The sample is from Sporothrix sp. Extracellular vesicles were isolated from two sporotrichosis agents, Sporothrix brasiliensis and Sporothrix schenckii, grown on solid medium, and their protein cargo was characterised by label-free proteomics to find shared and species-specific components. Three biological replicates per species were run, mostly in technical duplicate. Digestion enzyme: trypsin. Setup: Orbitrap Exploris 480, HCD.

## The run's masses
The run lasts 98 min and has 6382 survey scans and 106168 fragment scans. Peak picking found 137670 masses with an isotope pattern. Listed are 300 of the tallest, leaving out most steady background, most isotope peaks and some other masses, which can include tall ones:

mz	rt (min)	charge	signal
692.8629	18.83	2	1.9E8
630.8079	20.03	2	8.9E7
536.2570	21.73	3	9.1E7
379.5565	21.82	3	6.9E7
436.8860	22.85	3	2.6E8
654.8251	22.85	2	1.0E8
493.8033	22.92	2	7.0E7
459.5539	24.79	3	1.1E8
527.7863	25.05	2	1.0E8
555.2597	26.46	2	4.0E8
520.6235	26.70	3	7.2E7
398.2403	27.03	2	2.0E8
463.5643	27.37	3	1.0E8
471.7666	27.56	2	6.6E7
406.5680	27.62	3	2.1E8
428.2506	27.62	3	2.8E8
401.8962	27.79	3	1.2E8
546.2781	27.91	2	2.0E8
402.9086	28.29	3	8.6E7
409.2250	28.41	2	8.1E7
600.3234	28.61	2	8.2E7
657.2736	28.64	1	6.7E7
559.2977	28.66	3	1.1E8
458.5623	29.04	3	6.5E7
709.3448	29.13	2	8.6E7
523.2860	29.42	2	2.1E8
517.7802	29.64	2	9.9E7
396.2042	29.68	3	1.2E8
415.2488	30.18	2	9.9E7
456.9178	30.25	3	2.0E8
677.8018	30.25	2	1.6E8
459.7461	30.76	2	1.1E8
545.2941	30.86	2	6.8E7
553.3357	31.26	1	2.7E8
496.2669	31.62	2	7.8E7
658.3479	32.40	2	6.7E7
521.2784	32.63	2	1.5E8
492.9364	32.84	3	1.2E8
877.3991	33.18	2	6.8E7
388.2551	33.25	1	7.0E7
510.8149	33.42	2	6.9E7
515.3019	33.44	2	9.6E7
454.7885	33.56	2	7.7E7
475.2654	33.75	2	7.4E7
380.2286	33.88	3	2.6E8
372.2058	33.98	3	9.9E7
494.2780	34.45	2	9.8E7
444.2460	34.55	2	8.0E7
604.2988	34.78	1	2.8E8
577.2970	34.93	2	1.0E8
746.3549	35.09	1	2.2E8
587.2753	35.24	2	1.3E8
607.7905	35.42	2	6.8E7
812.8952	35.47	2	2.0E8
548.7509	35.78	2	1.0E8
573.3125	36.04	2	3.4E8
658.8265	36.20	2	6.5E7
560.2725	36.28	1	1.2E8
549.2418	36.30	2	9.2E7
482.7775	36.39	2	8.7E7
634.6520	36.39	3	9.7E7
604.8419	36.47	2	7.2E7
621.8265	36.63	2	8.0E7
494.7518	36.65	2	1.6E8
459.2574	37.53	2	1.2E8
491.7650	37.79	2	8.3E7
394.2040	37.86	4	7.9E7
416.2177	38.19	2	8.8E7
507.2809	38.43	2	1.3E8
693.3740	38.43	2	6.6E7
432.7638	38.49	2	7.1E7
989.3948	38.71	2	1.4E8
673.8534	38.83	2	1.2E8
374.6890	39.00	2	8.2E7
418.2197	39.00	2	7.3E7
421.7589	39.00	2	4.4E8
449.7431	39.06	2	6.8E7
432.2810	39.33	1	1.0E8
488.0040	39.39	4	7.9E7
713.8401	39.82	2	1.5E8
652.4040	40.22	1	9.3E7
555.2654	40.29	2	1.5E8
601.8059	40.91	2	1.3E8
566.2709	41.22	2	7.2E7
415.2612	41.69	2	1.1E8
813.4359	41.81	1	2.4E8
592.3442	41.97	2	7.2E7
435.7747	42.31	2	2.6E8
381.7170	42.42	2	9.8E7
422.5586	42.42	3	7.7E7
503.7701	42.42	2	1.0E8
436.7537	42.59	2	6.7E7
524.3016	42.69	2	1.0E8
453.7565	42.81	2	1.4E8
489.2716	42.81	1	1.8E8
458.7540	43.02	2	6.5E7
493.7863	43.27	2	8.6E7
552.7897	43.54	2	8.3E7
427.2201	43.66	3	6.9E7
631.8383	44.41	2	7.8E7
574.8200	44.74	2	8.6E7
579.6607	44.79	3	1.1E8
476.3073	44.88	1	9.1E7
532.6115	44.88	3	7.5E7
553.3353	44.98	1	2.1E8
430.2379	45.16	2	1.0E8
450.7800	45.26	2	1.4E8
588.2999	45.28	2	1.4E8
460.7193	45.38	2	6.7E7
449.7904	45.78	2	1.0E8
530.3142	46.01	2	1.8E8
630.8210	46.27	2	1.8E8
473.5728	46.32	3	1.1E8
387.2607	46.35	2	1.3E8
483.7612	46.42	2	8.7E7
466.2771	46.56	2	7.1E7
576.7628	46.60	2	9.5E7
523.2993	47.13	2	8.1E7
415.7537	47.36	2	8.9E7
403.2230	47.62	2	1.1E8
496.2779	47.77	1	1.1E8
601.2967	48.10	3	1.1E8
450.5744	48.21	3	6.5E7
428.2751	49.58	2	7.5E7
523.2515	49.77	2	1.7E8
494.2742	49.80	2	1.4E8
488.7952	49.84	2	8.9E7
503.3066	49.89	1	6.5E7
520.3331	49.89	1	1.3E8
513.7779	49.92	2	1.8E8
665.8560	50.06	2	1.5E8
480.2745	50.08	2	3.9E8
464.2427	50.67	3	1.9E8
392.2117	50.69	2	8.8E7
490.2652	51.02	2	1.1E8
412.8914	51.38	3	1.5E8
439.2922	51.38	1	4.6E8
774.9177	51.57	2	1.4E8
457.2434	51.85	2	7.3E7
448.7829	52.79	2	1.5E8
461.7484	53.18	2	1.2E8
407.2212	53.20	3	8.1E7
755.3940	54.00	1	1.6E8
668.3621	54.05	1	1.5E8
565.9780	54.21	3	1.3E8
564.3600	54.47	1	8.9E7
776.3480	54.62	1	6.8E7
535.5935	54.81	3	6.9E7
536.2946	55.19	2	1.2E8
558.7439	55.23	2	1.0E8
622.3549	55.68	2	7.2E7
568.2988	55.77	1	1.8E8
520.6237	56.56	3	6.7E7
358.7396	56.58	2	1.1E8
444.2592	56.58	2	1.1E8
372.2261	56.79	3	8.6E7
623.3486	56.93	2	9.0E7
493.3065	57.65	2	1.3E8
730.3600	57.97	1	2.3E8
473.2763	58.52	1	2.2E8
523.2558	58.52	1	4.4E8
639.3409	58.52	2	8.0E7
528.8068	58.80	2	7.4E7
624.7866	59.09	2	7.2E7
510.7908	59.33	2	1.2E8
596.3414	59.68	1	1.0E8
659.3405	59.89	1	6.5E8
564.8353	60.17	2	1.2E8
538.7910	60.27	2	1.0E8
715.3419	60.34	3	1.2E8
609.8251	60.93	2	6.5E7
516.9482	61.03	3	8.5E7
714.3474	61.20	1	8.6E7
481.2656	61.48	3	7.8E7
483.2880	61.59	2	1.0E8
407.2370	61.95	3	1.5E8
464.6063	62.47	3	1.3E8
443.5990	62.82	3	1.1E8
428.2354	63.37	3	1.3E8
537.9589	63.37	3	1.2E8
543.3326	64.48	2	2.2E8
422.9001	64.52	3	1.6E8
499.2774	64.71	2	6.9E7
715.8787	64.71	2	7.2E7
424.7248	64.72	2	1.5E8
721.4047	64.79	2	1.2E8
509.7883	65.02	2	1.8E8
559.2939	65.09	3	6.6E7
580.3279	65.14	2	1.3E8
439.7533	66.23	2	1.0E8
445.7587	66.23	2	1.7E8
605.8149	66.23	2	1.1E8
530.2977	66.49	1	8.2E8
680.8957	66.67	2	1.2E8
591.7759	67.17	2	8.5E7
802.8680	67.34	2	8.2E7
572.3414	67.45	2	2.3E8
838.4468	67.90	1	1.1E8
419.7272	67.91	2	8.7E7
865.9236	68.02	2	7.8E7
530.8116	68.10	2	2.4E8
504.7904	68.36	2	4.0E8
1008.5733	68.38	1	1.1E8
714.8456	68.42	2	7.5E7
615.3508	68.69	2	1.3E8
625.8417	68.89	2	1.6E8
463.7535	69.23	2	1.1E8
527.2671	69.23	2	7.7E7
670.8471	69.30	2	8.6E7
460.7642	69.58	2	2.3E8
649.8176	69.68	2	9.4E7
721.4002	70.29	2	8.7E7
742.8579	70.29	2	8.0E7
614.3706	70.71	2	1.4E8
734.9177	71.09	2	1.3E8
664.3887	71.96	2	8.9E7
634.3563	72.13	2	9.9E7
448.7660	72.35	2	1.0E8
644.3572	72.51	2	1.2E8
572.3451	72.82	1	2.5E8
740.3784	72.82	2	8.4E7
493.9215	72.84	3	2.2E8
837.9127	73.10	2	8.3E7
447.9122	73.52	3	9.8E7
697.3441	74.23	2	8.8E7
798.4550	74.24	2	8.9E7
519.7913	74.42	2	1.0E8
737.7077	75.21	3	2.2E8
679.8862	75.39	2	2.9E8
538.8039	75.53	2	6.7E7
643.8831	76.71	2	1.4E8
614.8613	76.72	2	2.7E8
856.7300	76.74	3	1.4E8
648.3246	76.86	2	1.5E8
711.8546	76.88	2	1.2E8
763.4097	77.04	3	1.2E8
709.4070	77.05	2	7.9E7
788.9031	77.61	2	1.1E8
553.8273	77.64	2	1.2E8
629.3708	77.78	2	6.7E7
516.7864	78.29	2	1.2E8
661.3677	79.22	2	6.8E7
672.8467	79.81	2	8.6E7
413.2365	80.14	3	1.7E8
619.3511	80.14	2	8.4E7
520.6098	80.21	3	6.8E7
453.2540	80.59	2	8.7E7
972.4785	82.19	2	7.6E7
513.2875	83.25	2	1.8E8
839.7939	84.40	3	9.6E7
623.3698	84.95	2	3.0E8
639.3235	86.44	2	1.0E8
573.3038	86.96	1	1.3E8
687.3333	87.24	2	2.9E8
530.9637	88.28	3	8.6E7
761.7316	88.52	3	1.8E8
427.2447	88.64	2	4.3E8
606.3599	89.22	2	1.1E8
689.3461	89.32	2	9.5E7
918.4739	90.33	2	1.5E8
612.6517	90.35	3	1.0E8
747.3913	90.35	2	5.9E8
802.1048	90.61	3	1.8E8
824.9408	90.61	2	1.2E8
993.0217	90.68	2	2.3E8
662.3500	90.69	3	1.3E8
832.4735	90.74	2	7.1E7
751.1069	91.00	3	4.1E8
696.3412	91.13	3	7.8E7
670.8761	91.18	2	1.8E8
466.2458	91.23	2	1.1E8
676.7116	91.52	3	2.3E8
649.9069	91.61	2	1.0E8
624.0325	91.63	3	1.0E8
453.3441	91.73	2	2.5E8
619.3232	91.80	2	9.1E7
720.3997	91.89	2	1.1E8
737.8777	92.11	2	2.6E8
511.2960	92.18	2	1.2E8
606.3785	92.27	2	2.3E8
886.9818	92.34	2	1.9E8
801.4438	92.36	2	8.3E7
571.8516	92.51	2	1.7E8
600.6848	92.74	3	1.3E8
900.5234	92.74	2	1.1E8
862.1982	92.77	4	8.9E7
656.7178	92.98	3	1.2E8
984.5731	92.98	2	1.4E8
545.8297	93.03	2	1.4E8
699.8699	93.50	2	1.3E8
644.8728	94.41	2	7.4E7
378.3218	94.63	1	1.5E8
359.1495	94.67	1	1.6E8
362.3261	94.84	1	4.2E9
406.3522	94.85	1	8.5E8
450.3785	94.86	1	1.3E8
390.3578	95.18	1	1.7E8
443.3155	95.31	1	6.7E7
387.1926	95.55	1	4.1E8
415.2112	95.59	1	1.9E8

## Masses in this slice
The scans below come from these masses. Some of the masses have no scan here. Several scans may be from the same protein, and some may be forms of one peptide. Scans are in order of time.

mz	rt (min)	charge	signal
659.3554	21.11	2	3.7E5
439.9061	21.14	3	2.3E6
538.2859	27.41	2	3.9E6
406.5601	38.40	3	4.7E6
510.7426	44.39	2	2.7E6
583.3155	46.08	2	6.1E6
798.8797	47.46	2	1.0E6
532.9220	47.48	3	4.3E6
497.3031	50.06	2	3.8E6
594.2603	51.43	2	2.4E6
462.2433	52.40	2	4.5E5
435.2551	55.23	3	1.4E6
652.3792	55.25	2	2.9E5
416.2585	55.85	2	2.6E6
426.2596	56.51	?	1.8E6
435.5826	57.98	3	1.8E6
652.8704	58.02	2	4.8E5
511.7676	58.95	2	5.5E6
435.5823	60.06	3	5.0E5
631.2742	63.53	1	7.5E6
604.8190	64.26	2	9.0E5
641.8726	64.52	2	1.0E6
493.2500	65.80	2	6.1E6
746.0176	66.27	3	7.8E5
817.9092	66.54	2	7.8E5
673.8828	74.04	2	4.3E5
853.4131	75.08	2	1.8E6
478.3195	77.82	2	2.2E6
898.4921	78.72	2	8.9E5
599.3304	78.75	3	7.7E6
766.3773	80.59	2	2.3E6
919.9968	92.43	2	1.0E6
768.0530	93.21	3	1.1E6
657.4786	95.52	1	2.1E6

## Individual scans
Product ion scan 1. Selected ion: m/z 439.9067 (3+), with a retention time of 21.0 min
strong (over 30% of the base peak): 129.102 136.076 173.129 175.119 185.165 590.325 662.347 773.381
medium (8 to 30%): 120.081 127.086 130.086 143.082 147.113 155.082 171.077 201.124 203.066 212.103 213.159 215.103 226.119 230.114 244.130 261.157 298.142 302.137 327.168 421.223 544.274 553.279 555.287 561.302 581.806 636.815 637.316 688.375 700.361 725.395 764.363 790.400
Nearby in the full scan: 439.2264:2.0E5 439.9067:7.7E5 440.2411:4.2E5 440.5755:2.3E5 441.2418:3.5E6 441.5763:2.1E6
Peak annotations: 147.113 [y1] | 261.157 [y2] | 561.302 [y5] | 662.347 [y6] | 790.400 [y7] | 553.279 [y10++] | 213.159 [b2] | 129.102 [y1-H2O] | 130.086 [y1-NH3] | 244.130 [y2-NH3] | 544.274 [y5-NH3] | 773.381 [y7-NH3] | 185.165 [a2] | 302.137 [internal VDS]
Ranking: {"IVDSLQTGDKNK": 0.99}

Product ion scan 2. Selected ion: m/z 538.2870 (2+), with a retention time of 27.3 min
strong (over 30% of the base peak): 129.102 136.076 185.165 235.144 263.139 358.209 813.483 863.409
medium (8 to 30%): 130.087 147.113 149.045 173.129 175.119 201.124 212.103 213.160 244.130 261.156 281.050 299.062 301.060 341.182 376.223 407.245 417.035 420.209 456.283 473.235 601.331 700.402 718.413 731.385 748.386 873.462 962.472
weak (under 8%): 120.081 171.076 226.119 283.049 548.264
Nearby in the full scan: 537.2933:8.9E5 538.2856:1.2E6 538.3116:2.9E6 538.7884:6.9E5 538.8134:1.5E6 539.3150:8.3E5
Relative to scan 1, the neutral mass is about 242.14 Da lighter. The peaks in common include that scan's b2 and y1. Moved by the same mass: scan 1's y6 to 420.209 (y4 here), y7 to 548.264 (y5 here).
Peak annotations: 147.113 [y1] | 420.209 [y4] | 548.264 [y5] | 748.386 [y7] | 863.409 [y8] | 962.472 [y9] | 213.160 [b2] | 129.102 [y1-H2O] | 130.087 [y1-NH3] | 244.130 [y2-H2O] | 473.235 [y9-NH3++] | 185.165 [a2]
Ranking: {"IVDSLQTGDK": 0.99}

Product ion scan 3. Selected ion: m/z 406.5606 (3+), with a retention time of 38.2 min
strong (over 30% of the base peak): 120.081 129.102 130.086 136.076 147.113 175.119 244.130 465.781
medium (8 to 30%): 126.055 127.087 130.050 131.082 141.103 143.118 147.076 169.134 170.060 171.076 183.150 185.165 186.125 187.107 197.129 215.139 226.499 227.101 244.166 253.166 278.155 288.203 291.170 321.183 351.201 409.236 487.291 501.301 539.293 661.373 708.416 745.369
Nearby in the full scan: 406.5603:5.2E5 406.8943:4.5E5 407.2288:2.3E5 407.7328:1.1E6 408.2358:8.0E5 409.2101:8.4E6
Peak annotations: 147.113 [y1] | 351.201 [y3] | 661.373 [y7] | 409.236 [y8++] | 465.781 [y9++] | 501.301 [y10++] | 129.102 [y1-H2O] | 130.086 [y1-NH3] | 539.293 [b5-H2O] | 120.081 [Imm-F]
Ranking: {"ESALRPGGVGFK": 0.99}

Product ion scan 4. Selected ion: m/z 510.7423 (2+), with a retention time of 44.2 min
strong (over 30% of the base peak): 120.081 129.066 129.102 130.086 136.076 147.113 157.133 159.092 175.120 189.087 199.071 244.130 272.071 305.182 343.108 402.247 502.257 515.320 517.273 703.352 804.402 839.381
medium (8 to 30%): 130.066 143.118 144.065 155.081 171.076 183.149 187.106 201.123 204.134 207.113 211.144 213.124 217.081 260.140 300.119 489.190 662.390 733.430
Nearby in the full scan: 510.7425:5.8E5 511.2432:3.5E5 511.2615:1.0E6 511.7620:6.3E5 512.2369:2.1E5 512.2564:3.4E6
Peak annotations: 175.120 [y1] | 402.247 [y4] | 517.273 [y5] | 703.352 [y6] | 804.402 [y7] | 217.081 [b2] | 199.071 [b2-H2O] | 300.119 [b3-H2O] | 189.087 [a2] | 159.092 [Imm-W]
Ranking: {"DTTWDGGLR": 0.99}

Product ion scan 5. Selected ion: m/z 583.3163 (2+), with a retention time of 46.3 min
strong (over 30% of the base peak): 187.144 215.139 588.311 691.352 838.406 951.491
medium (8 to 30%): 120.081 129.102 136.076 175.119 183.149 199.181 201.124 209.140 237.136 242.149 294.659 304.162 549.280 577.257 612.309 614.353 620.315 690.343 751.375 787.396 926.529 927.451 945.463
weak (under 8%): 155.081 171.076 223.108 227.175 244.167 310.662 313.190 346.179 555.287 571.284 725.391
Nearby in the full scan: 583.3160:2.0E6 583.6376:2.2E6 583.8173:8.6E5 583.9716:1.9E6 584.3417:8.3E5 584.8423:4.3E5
Peak annotations: 175.119 [y1] | 588.311 [y6] | 294.659 [y6++] | 751.375 [y7] | 838.406 [y8] | 951.491 [y9] | 215.139 [b2] | 571.284 [y6-NH3] | 187.144 [a2] | 199.181 [internal IL-CO] | 201.124 [internal LS] | 227.175 [internal IL] | 136.076 [Imm-Y]
Ranking: {"TILSYPASTGR": 0.99}

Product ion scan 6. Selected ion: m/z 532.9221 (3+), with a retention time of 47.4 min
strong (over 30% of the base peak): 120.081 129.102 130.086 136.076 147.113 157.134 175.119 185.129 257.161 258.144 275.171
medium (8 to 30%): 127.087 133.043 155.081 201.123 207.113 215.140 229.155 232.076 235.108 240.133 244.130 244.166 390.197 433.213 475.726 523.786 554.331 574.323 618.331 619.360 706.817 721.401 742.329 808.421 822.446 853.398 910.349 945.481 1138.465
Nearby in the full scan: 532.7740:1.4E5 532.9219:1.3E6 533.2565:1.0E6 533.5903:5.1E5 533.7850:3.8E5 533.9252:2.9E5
Peak annotations: 147.113 [y1] | 275.171 [y2] | 390.197 [y3] | 574.323 [y5] | 808.421 [y7] | 945.481 [y8] | 706.817 [y12++] | 742.329 [y13++] | 185.129 [b2] | 129.102 [y1-H2O] | 130.086 [y1-NH3] | 257.161 [y2-H2O] | 258.144 [y2-NH3] | 157.134 [a2] | 207.113 [internal SF-CO] | 232.076 [internal AC(cam)] | 235.108 [internal SF] | 120.081 [Imm-F] | 133.043 [Imm-C(cam)] | 136.076 [Imm-Y]
Ranking: {"IAC(cam)GSYHSFALDQK": 0.99}

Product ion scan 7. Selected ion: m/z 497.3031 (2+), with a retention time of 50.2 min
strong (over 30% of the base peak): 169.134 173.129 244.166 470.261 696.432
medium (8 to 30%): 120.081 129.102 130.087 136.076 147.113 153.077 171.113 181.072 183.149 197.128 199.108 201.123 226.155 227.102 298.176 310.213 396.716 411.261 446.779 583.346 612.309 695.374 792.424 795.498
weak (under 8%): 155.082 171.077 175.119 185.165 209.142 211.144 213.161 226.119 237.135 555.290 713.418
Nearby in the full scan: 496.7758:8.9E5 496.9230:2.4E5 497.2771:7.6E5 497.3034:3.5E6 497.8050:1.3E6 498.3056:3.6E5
Peak annotations: 147.113 [y1] | 244.166 [y2] | 470.261 [y4] | 583.346 [y5] | 696.432 [y6] | 795.498 [y7] | 446.779 [y8++] | 199.108 [b2] | 298.176 [b3] | 411.261 [b4] | 129.102 [y1-H2O] | 130.087 [y1-NH3] | 226.155 [y2-H2O] | 171.113 [a2] | 169.134 [internal PV-CO] | 183.149 [internal LP-CO] | 185.165 [internal VL-CO] | 197.128 [internal PV] | 211.144 [internal LP] | 213.161 [internal VL] | 227.102 [internal PE] | 310.213 [internal PVL]
Ranking: {"TPVLLPEPK": 0.99}

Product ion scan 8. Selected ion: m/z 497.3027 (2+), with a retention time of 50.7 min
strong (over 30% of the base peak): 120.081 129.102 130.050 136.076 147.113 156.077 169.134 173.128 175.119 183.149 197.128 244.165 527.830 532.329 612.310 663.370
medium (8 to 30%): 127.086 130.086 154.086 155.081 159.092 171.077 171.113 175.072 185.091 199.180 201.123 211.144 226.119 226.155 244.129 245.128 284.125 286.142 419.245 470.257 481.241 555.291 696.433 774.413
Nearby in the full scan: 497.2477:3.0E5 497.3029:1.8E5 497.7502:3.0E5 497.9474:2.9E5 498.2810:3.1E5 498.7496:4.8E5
The same precursor as scan 7. The peaks in common include that scan's y1, y2, y4 and y6.
Peak annotations: 147.113 [y1] | 244.165 [y2] | 470.257 [y4] | 696.433 [y6] | 129.102 [y1-H2O] | 130.086 [y1-NH3] | 226.155 [y2-H2O] | 171.113 [a2]
Ranking: {"TPVLLPEPK": 0.90}

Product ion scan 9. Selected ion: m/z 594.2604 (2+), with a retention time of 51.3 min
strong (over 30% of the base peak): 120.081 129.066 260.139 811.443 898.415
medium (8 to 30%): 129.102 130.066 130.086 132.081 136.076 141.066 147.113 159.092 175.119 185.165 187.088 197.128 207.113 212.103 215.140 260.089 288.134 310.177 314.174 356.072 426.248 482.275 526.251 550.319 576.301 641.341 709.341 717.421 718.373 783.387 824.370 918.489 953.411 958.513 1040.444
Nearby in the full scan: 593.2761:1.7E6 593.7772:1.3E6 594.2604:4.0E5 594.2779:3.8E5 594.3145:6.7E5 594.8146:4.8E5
Peak annotations: 175.119 [y1] | 709.341 [y5] | 824.370 [y6] | 953.411 [y7] | 1040.444 [y8] | 207.113 [a2] | 120.081 [Imm-F] | 136.076 [Imm-Y] | 159.092 [Imm-W]
Ranking: {"FSEDGQWYR": 0.99}

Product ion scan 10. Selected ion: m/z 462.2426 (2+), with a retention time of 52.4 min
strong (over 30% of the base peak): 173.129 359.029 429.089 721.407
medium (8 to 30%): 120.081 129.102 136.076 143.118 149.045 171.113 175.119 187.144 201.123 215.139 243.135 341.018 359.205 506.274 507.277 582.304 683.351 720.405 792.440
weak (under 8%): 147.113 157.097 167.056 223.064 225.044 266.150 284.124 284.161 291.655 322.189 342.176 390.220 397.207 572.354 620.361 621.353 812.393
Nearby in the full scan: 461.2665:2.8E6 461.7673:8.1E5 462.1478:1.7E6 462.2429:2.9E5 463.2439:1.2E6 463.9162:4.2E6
Peak annotations: 175.119 [y1] | 572.354 [y5] | 792.440 [y7] | 136.076 [Imm-Y]
Ranking: {"MGYNIGLR": 0.90}

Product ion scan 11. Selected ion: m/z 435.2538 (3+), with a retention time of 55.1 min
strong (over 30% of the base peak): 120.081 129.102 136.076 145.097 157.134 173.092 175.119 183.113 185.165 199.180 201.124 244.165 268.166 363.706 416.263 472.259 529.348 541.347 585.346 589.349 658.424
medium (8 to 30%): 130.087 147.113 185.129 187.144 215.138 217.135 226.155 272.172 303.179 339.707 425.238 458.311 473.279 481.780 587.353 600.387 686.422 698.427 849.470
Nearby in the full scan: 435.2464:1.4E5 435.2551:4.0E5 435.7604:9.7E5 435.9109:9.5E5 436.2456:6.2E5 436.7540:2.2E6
Peak annotations: 175.119 [y1] | 272.172 [y2] | 541.347 [y5] | 339.707 [y6++] | 849.470 [y8] | 425.238 [y8++] | 481.780 [y9++] | 201.124 [a2]
Ranking: {"EVLLNGHGLVPR": 0.99}

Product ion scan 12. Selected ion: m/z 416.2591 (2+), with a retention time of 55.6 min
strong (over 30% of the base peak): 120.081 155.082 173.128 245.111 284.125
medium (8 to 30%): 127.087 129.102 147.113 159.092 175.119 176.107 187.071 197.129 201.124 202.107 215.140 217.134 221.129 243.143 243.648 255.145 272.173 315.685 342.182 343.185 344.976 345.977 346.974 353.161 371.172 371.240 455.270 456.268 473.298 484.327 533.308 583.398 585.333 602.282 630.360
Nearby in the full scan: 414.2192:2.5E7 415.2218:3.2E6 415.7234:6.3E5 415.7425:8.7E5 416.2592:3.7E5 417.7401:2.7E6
Peak annotations: 175.119 [y1] | 272.173 [y2] | 371.240 [y3] | 484.327 [y4] | 583.398 [y5] | 255.145 [y2-NH3] | 221.129 [a2] | 120.081 [Imm-F]
Ranking: {"FTVLVPR": 0.99}

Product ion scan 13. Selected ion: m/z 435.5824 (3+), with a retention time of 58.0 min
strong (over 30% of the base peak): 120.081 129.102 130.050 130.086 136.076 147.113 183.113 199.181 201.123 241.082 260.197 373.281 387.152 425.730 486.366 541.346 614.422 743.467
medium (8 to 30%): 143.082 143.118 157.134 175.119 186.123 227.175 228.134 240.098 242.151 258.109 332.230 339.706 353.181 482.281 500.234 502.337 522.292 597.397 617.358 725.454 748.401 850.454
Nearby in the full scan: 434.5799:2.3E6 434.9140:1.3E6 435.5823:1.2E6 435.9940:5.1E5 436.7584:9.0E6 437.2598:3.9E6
Compared with scan 11, the neutral mass is about 0.99 Da heavier. Recurring here: that scan's y1, y5 and y6++. Moved by the same mass, divided by the ion's charge: that scan's y8 to 850.454, y8++ to 425.730.
Peak annotations: 175.119 [y1] | 186.123 [y3++] | 541.346 [y5] | 339.706 [y6++] | 850.454 [y8] | 425.730 [y8++] | 201.123 [a2]
Ranking: {"EVLLN(deam)GHGLVPR": 0.95}

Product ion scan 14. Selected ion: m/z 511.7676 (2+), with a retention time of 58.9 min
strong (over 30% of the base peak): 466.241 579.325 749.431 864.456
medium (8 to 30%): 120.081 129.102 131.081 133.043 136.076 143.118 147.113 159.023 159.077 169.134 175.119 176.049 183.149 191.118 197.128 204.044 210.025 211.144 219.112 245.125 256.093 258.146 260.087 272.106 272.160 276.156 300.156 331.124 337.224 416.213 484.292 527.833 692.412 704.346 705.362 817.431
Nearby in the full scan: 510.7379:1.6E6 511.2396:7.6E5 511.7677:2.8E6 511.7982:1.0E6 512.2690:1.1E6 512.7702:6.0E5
Peak annotations: 175.119 [y1] | 466.241 [y4] | 579.325 [y5] | 692.412 [y6] | 749.431 [y7] | 864.456 [y8] | 159.077 [b2] | 331.124 [b4] | 245.125 [y2-NH3] | 256.093 [b3-H2O] | 131.081 [a2] | 260.087 [internal SDG] | 120.081 [Imm-F]
Ranking: {"ASDGILGFSR": 0.99}

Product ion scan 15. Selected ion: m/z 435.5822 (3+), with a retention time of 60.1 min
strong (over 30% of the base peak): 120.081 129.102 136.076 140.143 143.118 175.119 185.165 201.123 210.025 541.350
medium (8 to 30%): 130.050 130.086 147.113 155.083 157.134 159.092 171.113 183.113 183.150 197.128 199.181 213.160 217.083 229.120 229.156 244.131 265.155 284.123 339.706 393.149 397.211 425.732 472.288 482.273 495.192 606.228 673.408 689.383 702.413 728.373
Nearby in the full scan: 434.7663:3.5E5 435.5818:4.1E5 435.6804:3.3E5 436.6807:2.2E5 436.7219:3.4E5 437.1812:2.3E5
Same precursor as scan 13, but 2 min later. The peaks in common include that scan's y1, y5, y6++ and y8++.
Peak annotations: 175.119 [y1] | 541.350 [y5] | 339.706 [y6++] | 425.732 [y8++] | 482.273 [y9++] | 229.120 [b2] | 201.123 [a2]
Ranking: {"EVLLN(deam)GHGLVPR": 0.95}

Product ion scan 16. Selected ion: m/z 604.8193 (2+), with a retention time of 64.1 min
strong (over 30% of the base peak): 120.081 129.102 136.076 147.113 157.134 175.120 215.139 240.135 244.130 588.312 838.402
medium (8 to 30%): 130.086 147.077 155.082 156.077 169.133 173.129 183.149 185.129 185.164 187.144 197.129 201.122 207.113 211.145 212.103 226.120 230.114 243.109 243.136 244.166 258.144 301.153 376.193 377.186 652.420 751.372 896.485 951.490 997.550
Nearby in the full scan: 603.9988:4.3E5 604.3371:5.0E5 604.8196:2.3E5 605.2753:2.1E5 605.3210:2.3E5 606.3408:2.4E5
Relative to scan 5, this peptide measures about 43.01 Da heavier. Shared peaks include that scan's y1, y6, y7, y8 and y9. Shifted by that mass: scan 5's b2 to 258.144.
Peak annotations: 175.120 [y1] | 588.312 [y6] | 751.372 [y7] | 376.193 [y7++] | 838.402 [y8] | 951.490 [y9] | 258.144 [b2] | 240.135 [b2-H2O] | 136.076 [Imm-Y]
Ranking: {"(carb)-TILSYPASTGR": 0.85, "something else": 0.15}

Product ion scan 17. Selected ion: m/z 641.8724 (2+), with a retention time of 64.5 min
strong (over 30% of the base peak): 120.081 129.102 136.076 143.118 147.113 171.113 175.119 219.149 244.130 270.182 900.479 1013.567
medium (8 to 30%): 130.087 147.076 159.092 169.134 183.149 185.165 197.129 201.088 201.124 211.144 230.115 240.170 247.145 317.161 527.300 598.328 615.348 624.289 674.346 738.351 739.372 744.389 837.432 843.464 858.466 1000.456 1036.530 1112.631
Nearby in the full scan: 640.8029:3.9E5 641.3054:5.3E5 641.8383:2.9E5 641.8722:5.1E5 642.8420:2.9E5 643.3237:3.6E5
Peak annotations: 175.119 [y1] | 615.348 [y5] | 744.389 [y6] | 843.464 [y7] | 900.479 [y8] | 1013.567 [y9] | 1112.631 [y10] | 171.113 [b2] | 270.182 [b3] | 143.118 [a2]
Ranking: {"AVVLGVETEPLR": 0.99}

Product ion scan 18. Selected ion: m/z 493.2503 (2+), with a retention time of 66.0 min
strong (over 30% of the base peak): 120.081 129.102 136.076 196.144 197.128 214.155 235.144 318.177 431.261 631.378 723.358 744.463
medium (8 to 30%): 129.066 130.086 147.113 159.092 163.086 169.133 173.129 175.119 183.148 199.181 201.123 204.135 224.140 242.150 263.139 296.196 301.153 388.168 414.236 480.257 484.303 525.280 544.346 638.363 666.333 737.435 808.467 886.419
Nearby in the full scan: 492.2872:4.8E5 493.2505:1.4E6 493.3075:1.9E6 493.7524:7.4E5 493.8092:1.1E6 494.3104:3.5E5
Peak annotations: 175.119 [y1] | 480.257 [y4] | 666.333 [y5] | 723.358 [y6] | 886.419 [y7] | 263.139 [b2] | 235.144 [a2] | 120.081 [Imm-F] | 136.076 [Imm-Y] | 159.092 [Imm-W]
Ranking: {"VYGWGTFR": 0.99}
Apparently also in the isolation window: QILSILNGK (2+), giving 147.113 [y1] | 204.135 [y2] | 242.150 [b2] | 318.177 [y3] | 431.261 [y4] | 544.346 [y5] | 631.378 [y6] | 744.463 [y7]

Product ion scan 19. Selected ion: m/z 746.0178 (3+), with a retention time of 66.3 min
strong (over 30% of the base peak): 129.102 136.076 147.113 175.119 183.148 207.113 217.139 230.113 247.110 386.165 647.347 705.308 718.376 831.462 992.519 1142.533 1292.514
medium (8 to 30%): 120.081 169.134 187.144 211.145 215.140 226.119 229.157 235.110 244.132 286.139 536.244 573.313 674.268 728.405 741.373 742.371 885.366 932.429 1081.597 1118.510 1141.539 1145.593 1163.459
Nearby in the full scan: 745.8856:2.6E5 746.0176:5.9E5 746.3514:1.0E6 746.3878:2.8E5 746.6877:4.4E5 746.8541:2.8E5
Peak annotations: 147.113 [y1] | 647.347 [y6] | 718.376 [y7] | 831.462 [y8] | 674.268 [b6] | 386.165 [b7++] | 885.366 [b8] | 1163.459 [b10] | 1292.514 [b11] | 129.102 [y1-H2O] | 136.076 [Imm-Y]
Ranking: {"DDTDRAPNYDELLAAQETAK": 0.90}

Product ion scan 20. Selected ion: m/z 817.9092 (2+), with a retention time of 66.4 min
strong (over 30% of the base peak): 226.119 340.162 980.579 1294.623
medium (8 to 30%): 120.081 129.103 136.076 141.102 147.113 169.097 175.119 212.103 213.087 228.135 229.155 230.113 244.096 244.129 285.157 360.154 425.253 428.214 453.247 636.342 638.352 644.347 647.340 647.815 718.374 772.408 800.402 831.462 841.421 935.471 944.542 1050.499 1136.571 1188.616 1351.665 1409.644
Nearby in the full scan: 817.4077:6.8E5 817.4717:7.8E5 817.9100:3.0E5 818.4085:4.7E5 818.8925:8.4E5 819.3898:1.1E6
Peak annotations: 147.113 [y1] | 647.340 [y6] | 718.374 [y7] | 831.462 [y8] | 944.542 [y9] | 1188.616 [y11] | 1351.665 [y12] | 169.097 [b2] | 129.103 [y1-H2O] | 141.102 [a2] | 136.076 [Imm-Y]
Ranking: {"APNYDELLAAQETAK picked at isotope +1": 0.99}

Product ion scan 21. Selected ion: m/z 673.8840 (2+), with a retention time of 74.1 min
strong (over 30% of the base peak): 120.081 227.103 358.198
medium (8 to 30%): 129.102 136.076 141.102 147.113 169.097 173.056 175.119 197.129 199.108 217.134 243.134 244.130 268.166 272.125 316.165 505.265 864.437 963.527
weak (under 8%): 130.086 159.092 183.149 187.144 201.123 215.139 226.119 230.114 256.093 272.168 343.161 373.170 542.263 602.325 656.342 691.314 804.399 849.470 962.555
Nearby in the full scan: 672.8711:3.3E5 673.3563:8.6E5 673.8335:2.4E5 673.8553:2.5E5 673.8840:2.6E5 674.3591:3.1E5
Peak annotations: 175.119 [y1] | 849.470 [y8] | 962.555 [y9] | 173.056 [b1] | 272.125 [b2] | 244.130 [a2]
Ranking: {"(carb)-EVLLNGHGLVPR": 0.40, "something else": 0.60}

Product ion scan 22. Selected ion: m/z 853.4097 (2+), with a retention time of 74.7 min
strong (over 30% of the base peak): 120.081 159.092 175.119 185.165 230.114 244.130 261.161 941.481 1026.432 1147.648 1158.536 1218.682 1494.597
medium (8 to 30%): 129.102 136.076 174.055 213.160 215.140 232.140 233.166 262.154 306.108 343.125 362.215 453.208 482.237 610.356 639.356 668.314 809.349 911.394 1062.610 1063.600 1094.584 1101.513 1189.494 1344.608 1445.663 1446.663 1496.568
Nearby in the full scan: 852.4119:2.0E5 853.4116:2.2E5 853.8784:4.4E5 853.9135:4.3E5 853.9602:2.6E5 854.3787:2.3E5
Peak annotations: 175.119 [y1] | 232.140 [y2] | 941.481 [y8] | 1101.513 [y9] | 1158.536 [y10] | 1344.608 [y11] | 1445.663 [y12] | 261.161 [b2] | 233.166 [a2] | 120.081 [Imm-F] | 159.092 [Imm-W] | 1446.663 [y12 isotope]
Ranking: {"LFTWGC(cam)PEQNQLGR": 0.99}

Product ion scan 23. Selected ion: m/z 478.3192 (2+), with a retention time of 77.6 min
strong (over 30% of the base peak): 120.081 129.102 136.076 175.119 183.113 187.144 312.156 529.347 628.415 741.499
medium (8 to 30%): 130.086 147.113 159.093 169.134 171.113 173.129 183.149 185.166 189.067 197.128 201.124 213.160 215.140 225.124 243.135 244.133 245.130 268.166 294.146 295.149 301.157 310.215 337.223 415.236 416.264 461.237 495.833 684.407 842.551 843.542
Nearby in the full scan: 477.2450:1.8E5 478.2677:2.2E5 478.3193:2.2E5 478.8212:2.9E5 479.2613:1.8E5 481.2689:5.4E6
Peak annotations: 175.119 [y1] | 416.264 [y4] | 529.347 [y5] | 628.415 [y6] | 741.499 [y7] | 842.551 [y8] | 215.140 [b2] | 197.128 [b2-H2O] | 310.215 [b3-H2O] | 187.144 [a2]
Ranking: {"LTLVLAGIR": 0.99}

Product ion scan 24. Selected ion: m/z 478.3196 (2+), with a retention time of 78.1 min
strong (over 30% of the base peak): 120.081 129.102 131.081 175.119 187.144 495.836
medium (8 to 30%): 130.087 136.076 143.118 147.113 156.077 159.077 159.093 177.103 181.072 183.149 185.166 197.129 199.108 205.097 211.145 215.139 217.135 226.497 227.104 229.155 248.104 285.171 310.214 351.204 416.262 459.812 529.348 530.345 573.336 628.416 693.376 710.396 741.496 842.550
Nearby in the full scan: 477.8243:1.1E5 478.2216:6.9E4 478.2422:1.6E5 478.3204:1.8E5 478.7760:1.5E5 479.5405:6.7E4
The same precursor as scan 23. Shared peaks include scan 23's b2, y1, y4, y5, y6, y7 and y8.
Peak annotations: 175.119 [y1] | 416.262 [y4] | 529.348 [y5] | 628.416 [y6] | 741.496 [y7] | 842.550 [y8] | 215.139 [b2] | 197.129 [b2-H2O] | 310.214 [b3-H2O] | 187.144 [a2]
Ranking: {"LTLVLAGIR": 0.99}

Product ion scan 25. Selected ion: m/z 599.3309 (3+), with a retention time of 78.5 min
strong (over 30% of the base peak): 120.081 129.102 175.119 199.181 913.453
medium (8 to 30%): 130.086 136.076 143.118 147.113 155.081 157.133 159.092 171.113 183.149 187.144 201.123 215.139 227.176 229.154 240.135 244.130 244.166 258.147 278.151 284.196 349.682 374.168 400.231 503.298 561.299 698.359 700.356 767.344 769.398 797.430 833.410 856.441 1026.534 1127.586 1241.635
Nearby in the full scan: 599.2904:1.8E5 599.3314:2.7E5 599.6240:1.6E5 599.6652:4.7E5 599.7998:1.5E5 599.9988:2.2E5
Peak annotations: 147.113 [y1] | 503.298 [y4] | 769.398 [y6] | 856.441 [y7] | 913.453 [y8] | 1026.534 [y9] | 1127.586 [y10] | 1241.635 [y11] | 700.356 [y13++] | 227.176 [b2] | 284.196 [b3] | 129.102 [y1-H2O] | 130.086 [y1-NH3] | 199.181 [a2] | 143.118 [internal IG-CO] | 171.113 [internal IG] | 187.144 [internal TL-CO] | 201.123 [internal LS] | 215.139 [internal TL] | 240.135 [internal GLS-H2O] | 258.147 [internal GLS] | 374.168 [internal SANT] | 159.092 [Imm-W]
Ranking: {"LIGLSANTLGSHEGWIK": 0.99}

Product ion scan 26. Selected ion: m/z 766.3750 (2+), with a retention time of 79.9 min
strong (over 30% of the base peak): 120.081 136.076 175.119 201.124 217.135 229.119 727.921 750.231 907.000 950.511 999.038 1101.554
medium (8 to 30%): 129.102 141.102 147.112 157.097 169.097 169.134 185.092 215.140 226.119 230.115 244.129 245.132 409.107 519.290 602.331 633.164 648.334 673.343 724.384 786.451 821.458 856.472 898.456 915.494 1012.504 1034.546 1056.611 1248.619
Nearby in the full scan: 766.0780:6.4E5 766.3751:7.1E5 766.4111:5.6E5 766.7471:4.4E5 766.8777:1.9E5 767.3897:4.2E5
Peak annotations: 175.119 [y1] | 602.331 [y5] | 786.451 [y7] | 915.494 [y8] | 1101.554 [y10] | 1248.619 [y11] | 673.343 [y12++] | 898.456 [y8-NH3] | 120.081 [Imm-F]
Ranking: {"GEPFGEEALELANR": 0.99}

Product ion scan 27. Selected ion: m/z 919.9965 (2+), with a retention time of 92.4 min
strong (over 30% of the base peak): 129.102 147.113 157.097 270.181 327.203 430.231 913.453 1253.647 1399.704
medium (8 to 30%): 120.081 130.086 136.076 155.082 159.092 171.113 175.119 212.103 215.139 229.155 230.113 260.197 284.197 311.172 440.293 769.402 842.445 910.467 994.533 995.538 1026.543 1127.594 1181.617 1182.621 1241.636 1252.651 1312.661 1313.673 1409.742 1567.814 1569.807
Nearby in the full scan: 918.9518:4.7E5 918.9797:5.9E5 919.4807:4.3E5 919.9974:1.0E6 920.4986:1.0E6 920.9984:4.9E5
Compared with scan 25, this peptide measures about 43.01 Da heavier. Recurring here: scan 25's y1, y6, y8, y9, y10 and y11. Shifted by that mass: scan 25's b2 to 270.181, b3 to 327.203.
Peak annotations: 147.113 [y1] | 260.197 [y2] | 769.402 [y6] | 913.453 [y8] | 1026.543 [y9] | 1127.594 [y10] | 1241.636 [y11] | 1312.661 [y12] | 1399.704 [y13] | 1569.807 [y15] | 157.097 [b1] | 270.181 [b2] | 327.203 [b3] | 440.293 [b4] | 130.086 [y1-NH3] | 129.102 [a1] | 171.113 [internal IG] | 215.139 [internal TL] | 284.197 [internal IGL] | 159.092 [Imm-W] | 1313.673 [y12 isotope]
Ranking: {"(carb)-LIGLSANTLGSHEGWIK": 0.90}

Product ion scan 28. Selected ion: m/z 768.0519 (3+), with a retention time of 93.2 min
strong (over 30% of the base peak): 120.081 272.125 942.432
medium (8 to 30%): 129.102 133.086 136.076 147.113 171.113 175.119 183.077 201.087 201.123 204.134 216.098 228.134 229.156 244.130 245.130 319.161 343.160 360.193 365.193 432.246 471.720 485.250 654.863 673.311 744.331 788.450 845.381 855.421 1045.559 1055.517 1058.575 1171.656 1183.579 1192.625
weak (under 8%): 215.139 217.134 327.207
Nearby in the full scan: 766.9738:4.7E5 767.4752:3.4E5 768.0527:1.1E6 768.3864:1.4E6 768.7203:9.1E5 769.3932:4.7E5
Peak annotations: 175.119 [y1] | 485.250 [y3] | 744.331 [y6] | 845.381 [y7] | 942.432 [y8] | 471.720 [y8++] | 1055.517 [y9] | 1183.579 [y10] | 216.098 [b2] | 673.311 [b7] | 855.421 [b9-H2O] | 171.113 [internal AV] | 201.123 [internal LS] | 228.134 [internal VQ] | 343.160 [internal PTGS] | 120.081 [Imm-F] | 136.076 [Imm-Y]
Ranking: {"SQATDAVLSFVQLPTGSDYFR": 0.90}

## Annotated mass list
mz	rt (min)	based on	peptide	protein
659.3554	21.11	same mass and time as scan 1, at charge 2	IVDSLQTGDKNK	PRX1
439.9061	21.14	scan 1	IVDSLQTGDKNK	PRX1
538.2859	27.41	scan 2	IVDSLQTGDK	PRX1
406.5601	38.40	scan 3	ESALRPGGVGFK	RCC1-like domain-containing protein (A0ABP0D5F9)
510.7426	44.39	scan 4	DTTWDGGLR	RCC1-like domain-containing protein (A0ABP0D5F9)
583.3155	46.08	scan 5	TILSYPASTGR	PRX1
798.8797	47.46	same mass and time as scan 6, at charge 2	IAC(cam)GSYHSFALDQK	RCC1-like domain-containing protein (A0ABP0D5F9)
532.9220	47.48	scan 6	IAC(cam)GSYHSFALDQK	RCC1-like domain-containing protein (A0ABP0D5F9)
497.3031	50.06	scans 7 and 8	TPVLLPEPK	RCC1-like domain-containing protein (A0ABP0D5F9)
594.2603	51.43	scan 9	FSEDGQWYR	a variant or close relative of Probable endonuclease LCL3 (A0ABP0CB96)
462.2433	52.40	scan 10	MGYNIGLR	Trafficking protein particle complex subunit BET3 (A0ABP0CE12)
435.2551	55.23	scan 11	EVLLNGHGLVPR	Probable endonuclease LCL3 (A0ABP0CB96)
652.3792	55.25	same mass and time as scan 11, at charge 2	EVLLNGHGLVPR	Probable endonuclease LCL3 (A0ABP0CB96)
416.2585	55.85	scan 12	FTVLVPR	Probable endonuclease LCL3 (A0ABP0CB96)
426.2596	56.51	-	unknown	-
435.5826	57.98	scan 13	EVLLN(deam)GHGLVPR	Probable endonuclease LCL3 (A0ABP0CB96)
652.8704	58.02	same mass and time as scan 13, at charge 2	EVLLN(deam)GHGLVPR	Probable endonuclease LCL3 (A0ABP0CB96)
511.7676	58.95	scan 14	ASDGILGFSR	RCC1-like domain-containing protein (A0ABP0D5F9)
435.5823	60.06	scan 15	EVLLN(deam)GHGLVPR	Probable endonuclease LCL3 (A0ABP0CB96)
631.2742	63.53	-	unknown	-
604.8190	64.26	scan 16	(carb)-TILSYPASTGR	PRX1
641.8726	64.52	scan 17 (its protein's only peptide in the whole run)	AVVLGVETEPLR	Large ribosomal subunit protein bL21m (A0ABP0C5J5) (rests on one peptide)
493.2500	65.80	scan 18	VYGWGTFR	RCC1-like domain-containing protein (A0ABP0D5F9)
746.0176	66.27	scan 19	DDTDRAPNYDELLAAQETAK	Probable endonuclease LCL3 (A0ABP0CB96)
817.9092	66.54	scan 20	APNYDELLAAQETAK picked at isotope +1	Probable endonuclease LCL3 (A0ABP0CB96)
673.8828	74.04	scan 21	(carb)-EVLLNGHGLVPR (only a guess)	Probable endonuclease LCL3 (A0ABP0CB96), if the peptide is right
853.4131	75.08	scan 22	LFTWGC(cam)PEQNQLGR	RCC1-like domain-containing protein (A0ABP0D5F9)
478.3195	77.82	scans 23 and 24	LTLVLAGIR	a variant or close relative of Probable endonuclease LCL3 (A0ABP0CB96)
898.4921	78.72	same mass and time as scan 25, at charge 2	LIGLSANTLGSHEGWIK	PRX1
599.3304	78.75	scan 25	LIGLSANTLGSHEGWIK	PRX1
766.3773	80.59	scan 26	GEPFGEEALELANR	Probable endonuclease LCL3 (A0ABP0CB96)
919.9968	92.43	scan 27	(carb)-LIGLSANTLGSHEGWIK	PRX1
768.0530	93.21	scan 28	SQATDAVLSFVQLPTGSDYFR	Probable endonuclease LCL3 (A0ABP0CB96)
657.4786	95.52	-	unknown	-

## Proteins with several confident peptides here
- Scans 1, 2, 5, 16, 25 and 27: 4 peptides of Peroxiredoxin 1 (PRX1, A0ABP0BME0, Sporothrix eucalyptigena). These scans cover residues 72-88, 148-158 and 166-177 of its 228 residues.
- Scans 3, 4, 6, 7, 8, 14, 18 and 22: 7 peptides of RCC1-like domain-containing protein (SEUCBS140593_010583, A0ABP0D5F9, Sporothrix eucalyptigena). These scans cover residues 274-282, 341-358, 365-373, 394-407, 416-427 and 435-448 of its 626 residues.
- Scans 9, 11, 12, 13, 15, 19, 20, 23, 24, 26 and 28: 8 peptides of Probable endonuclease LCL3 (SEUCBS140593_007070, A0ABP0CB96, Sporothrix eucalyptigena) or of its close relatives. Scan 21 may belong here too.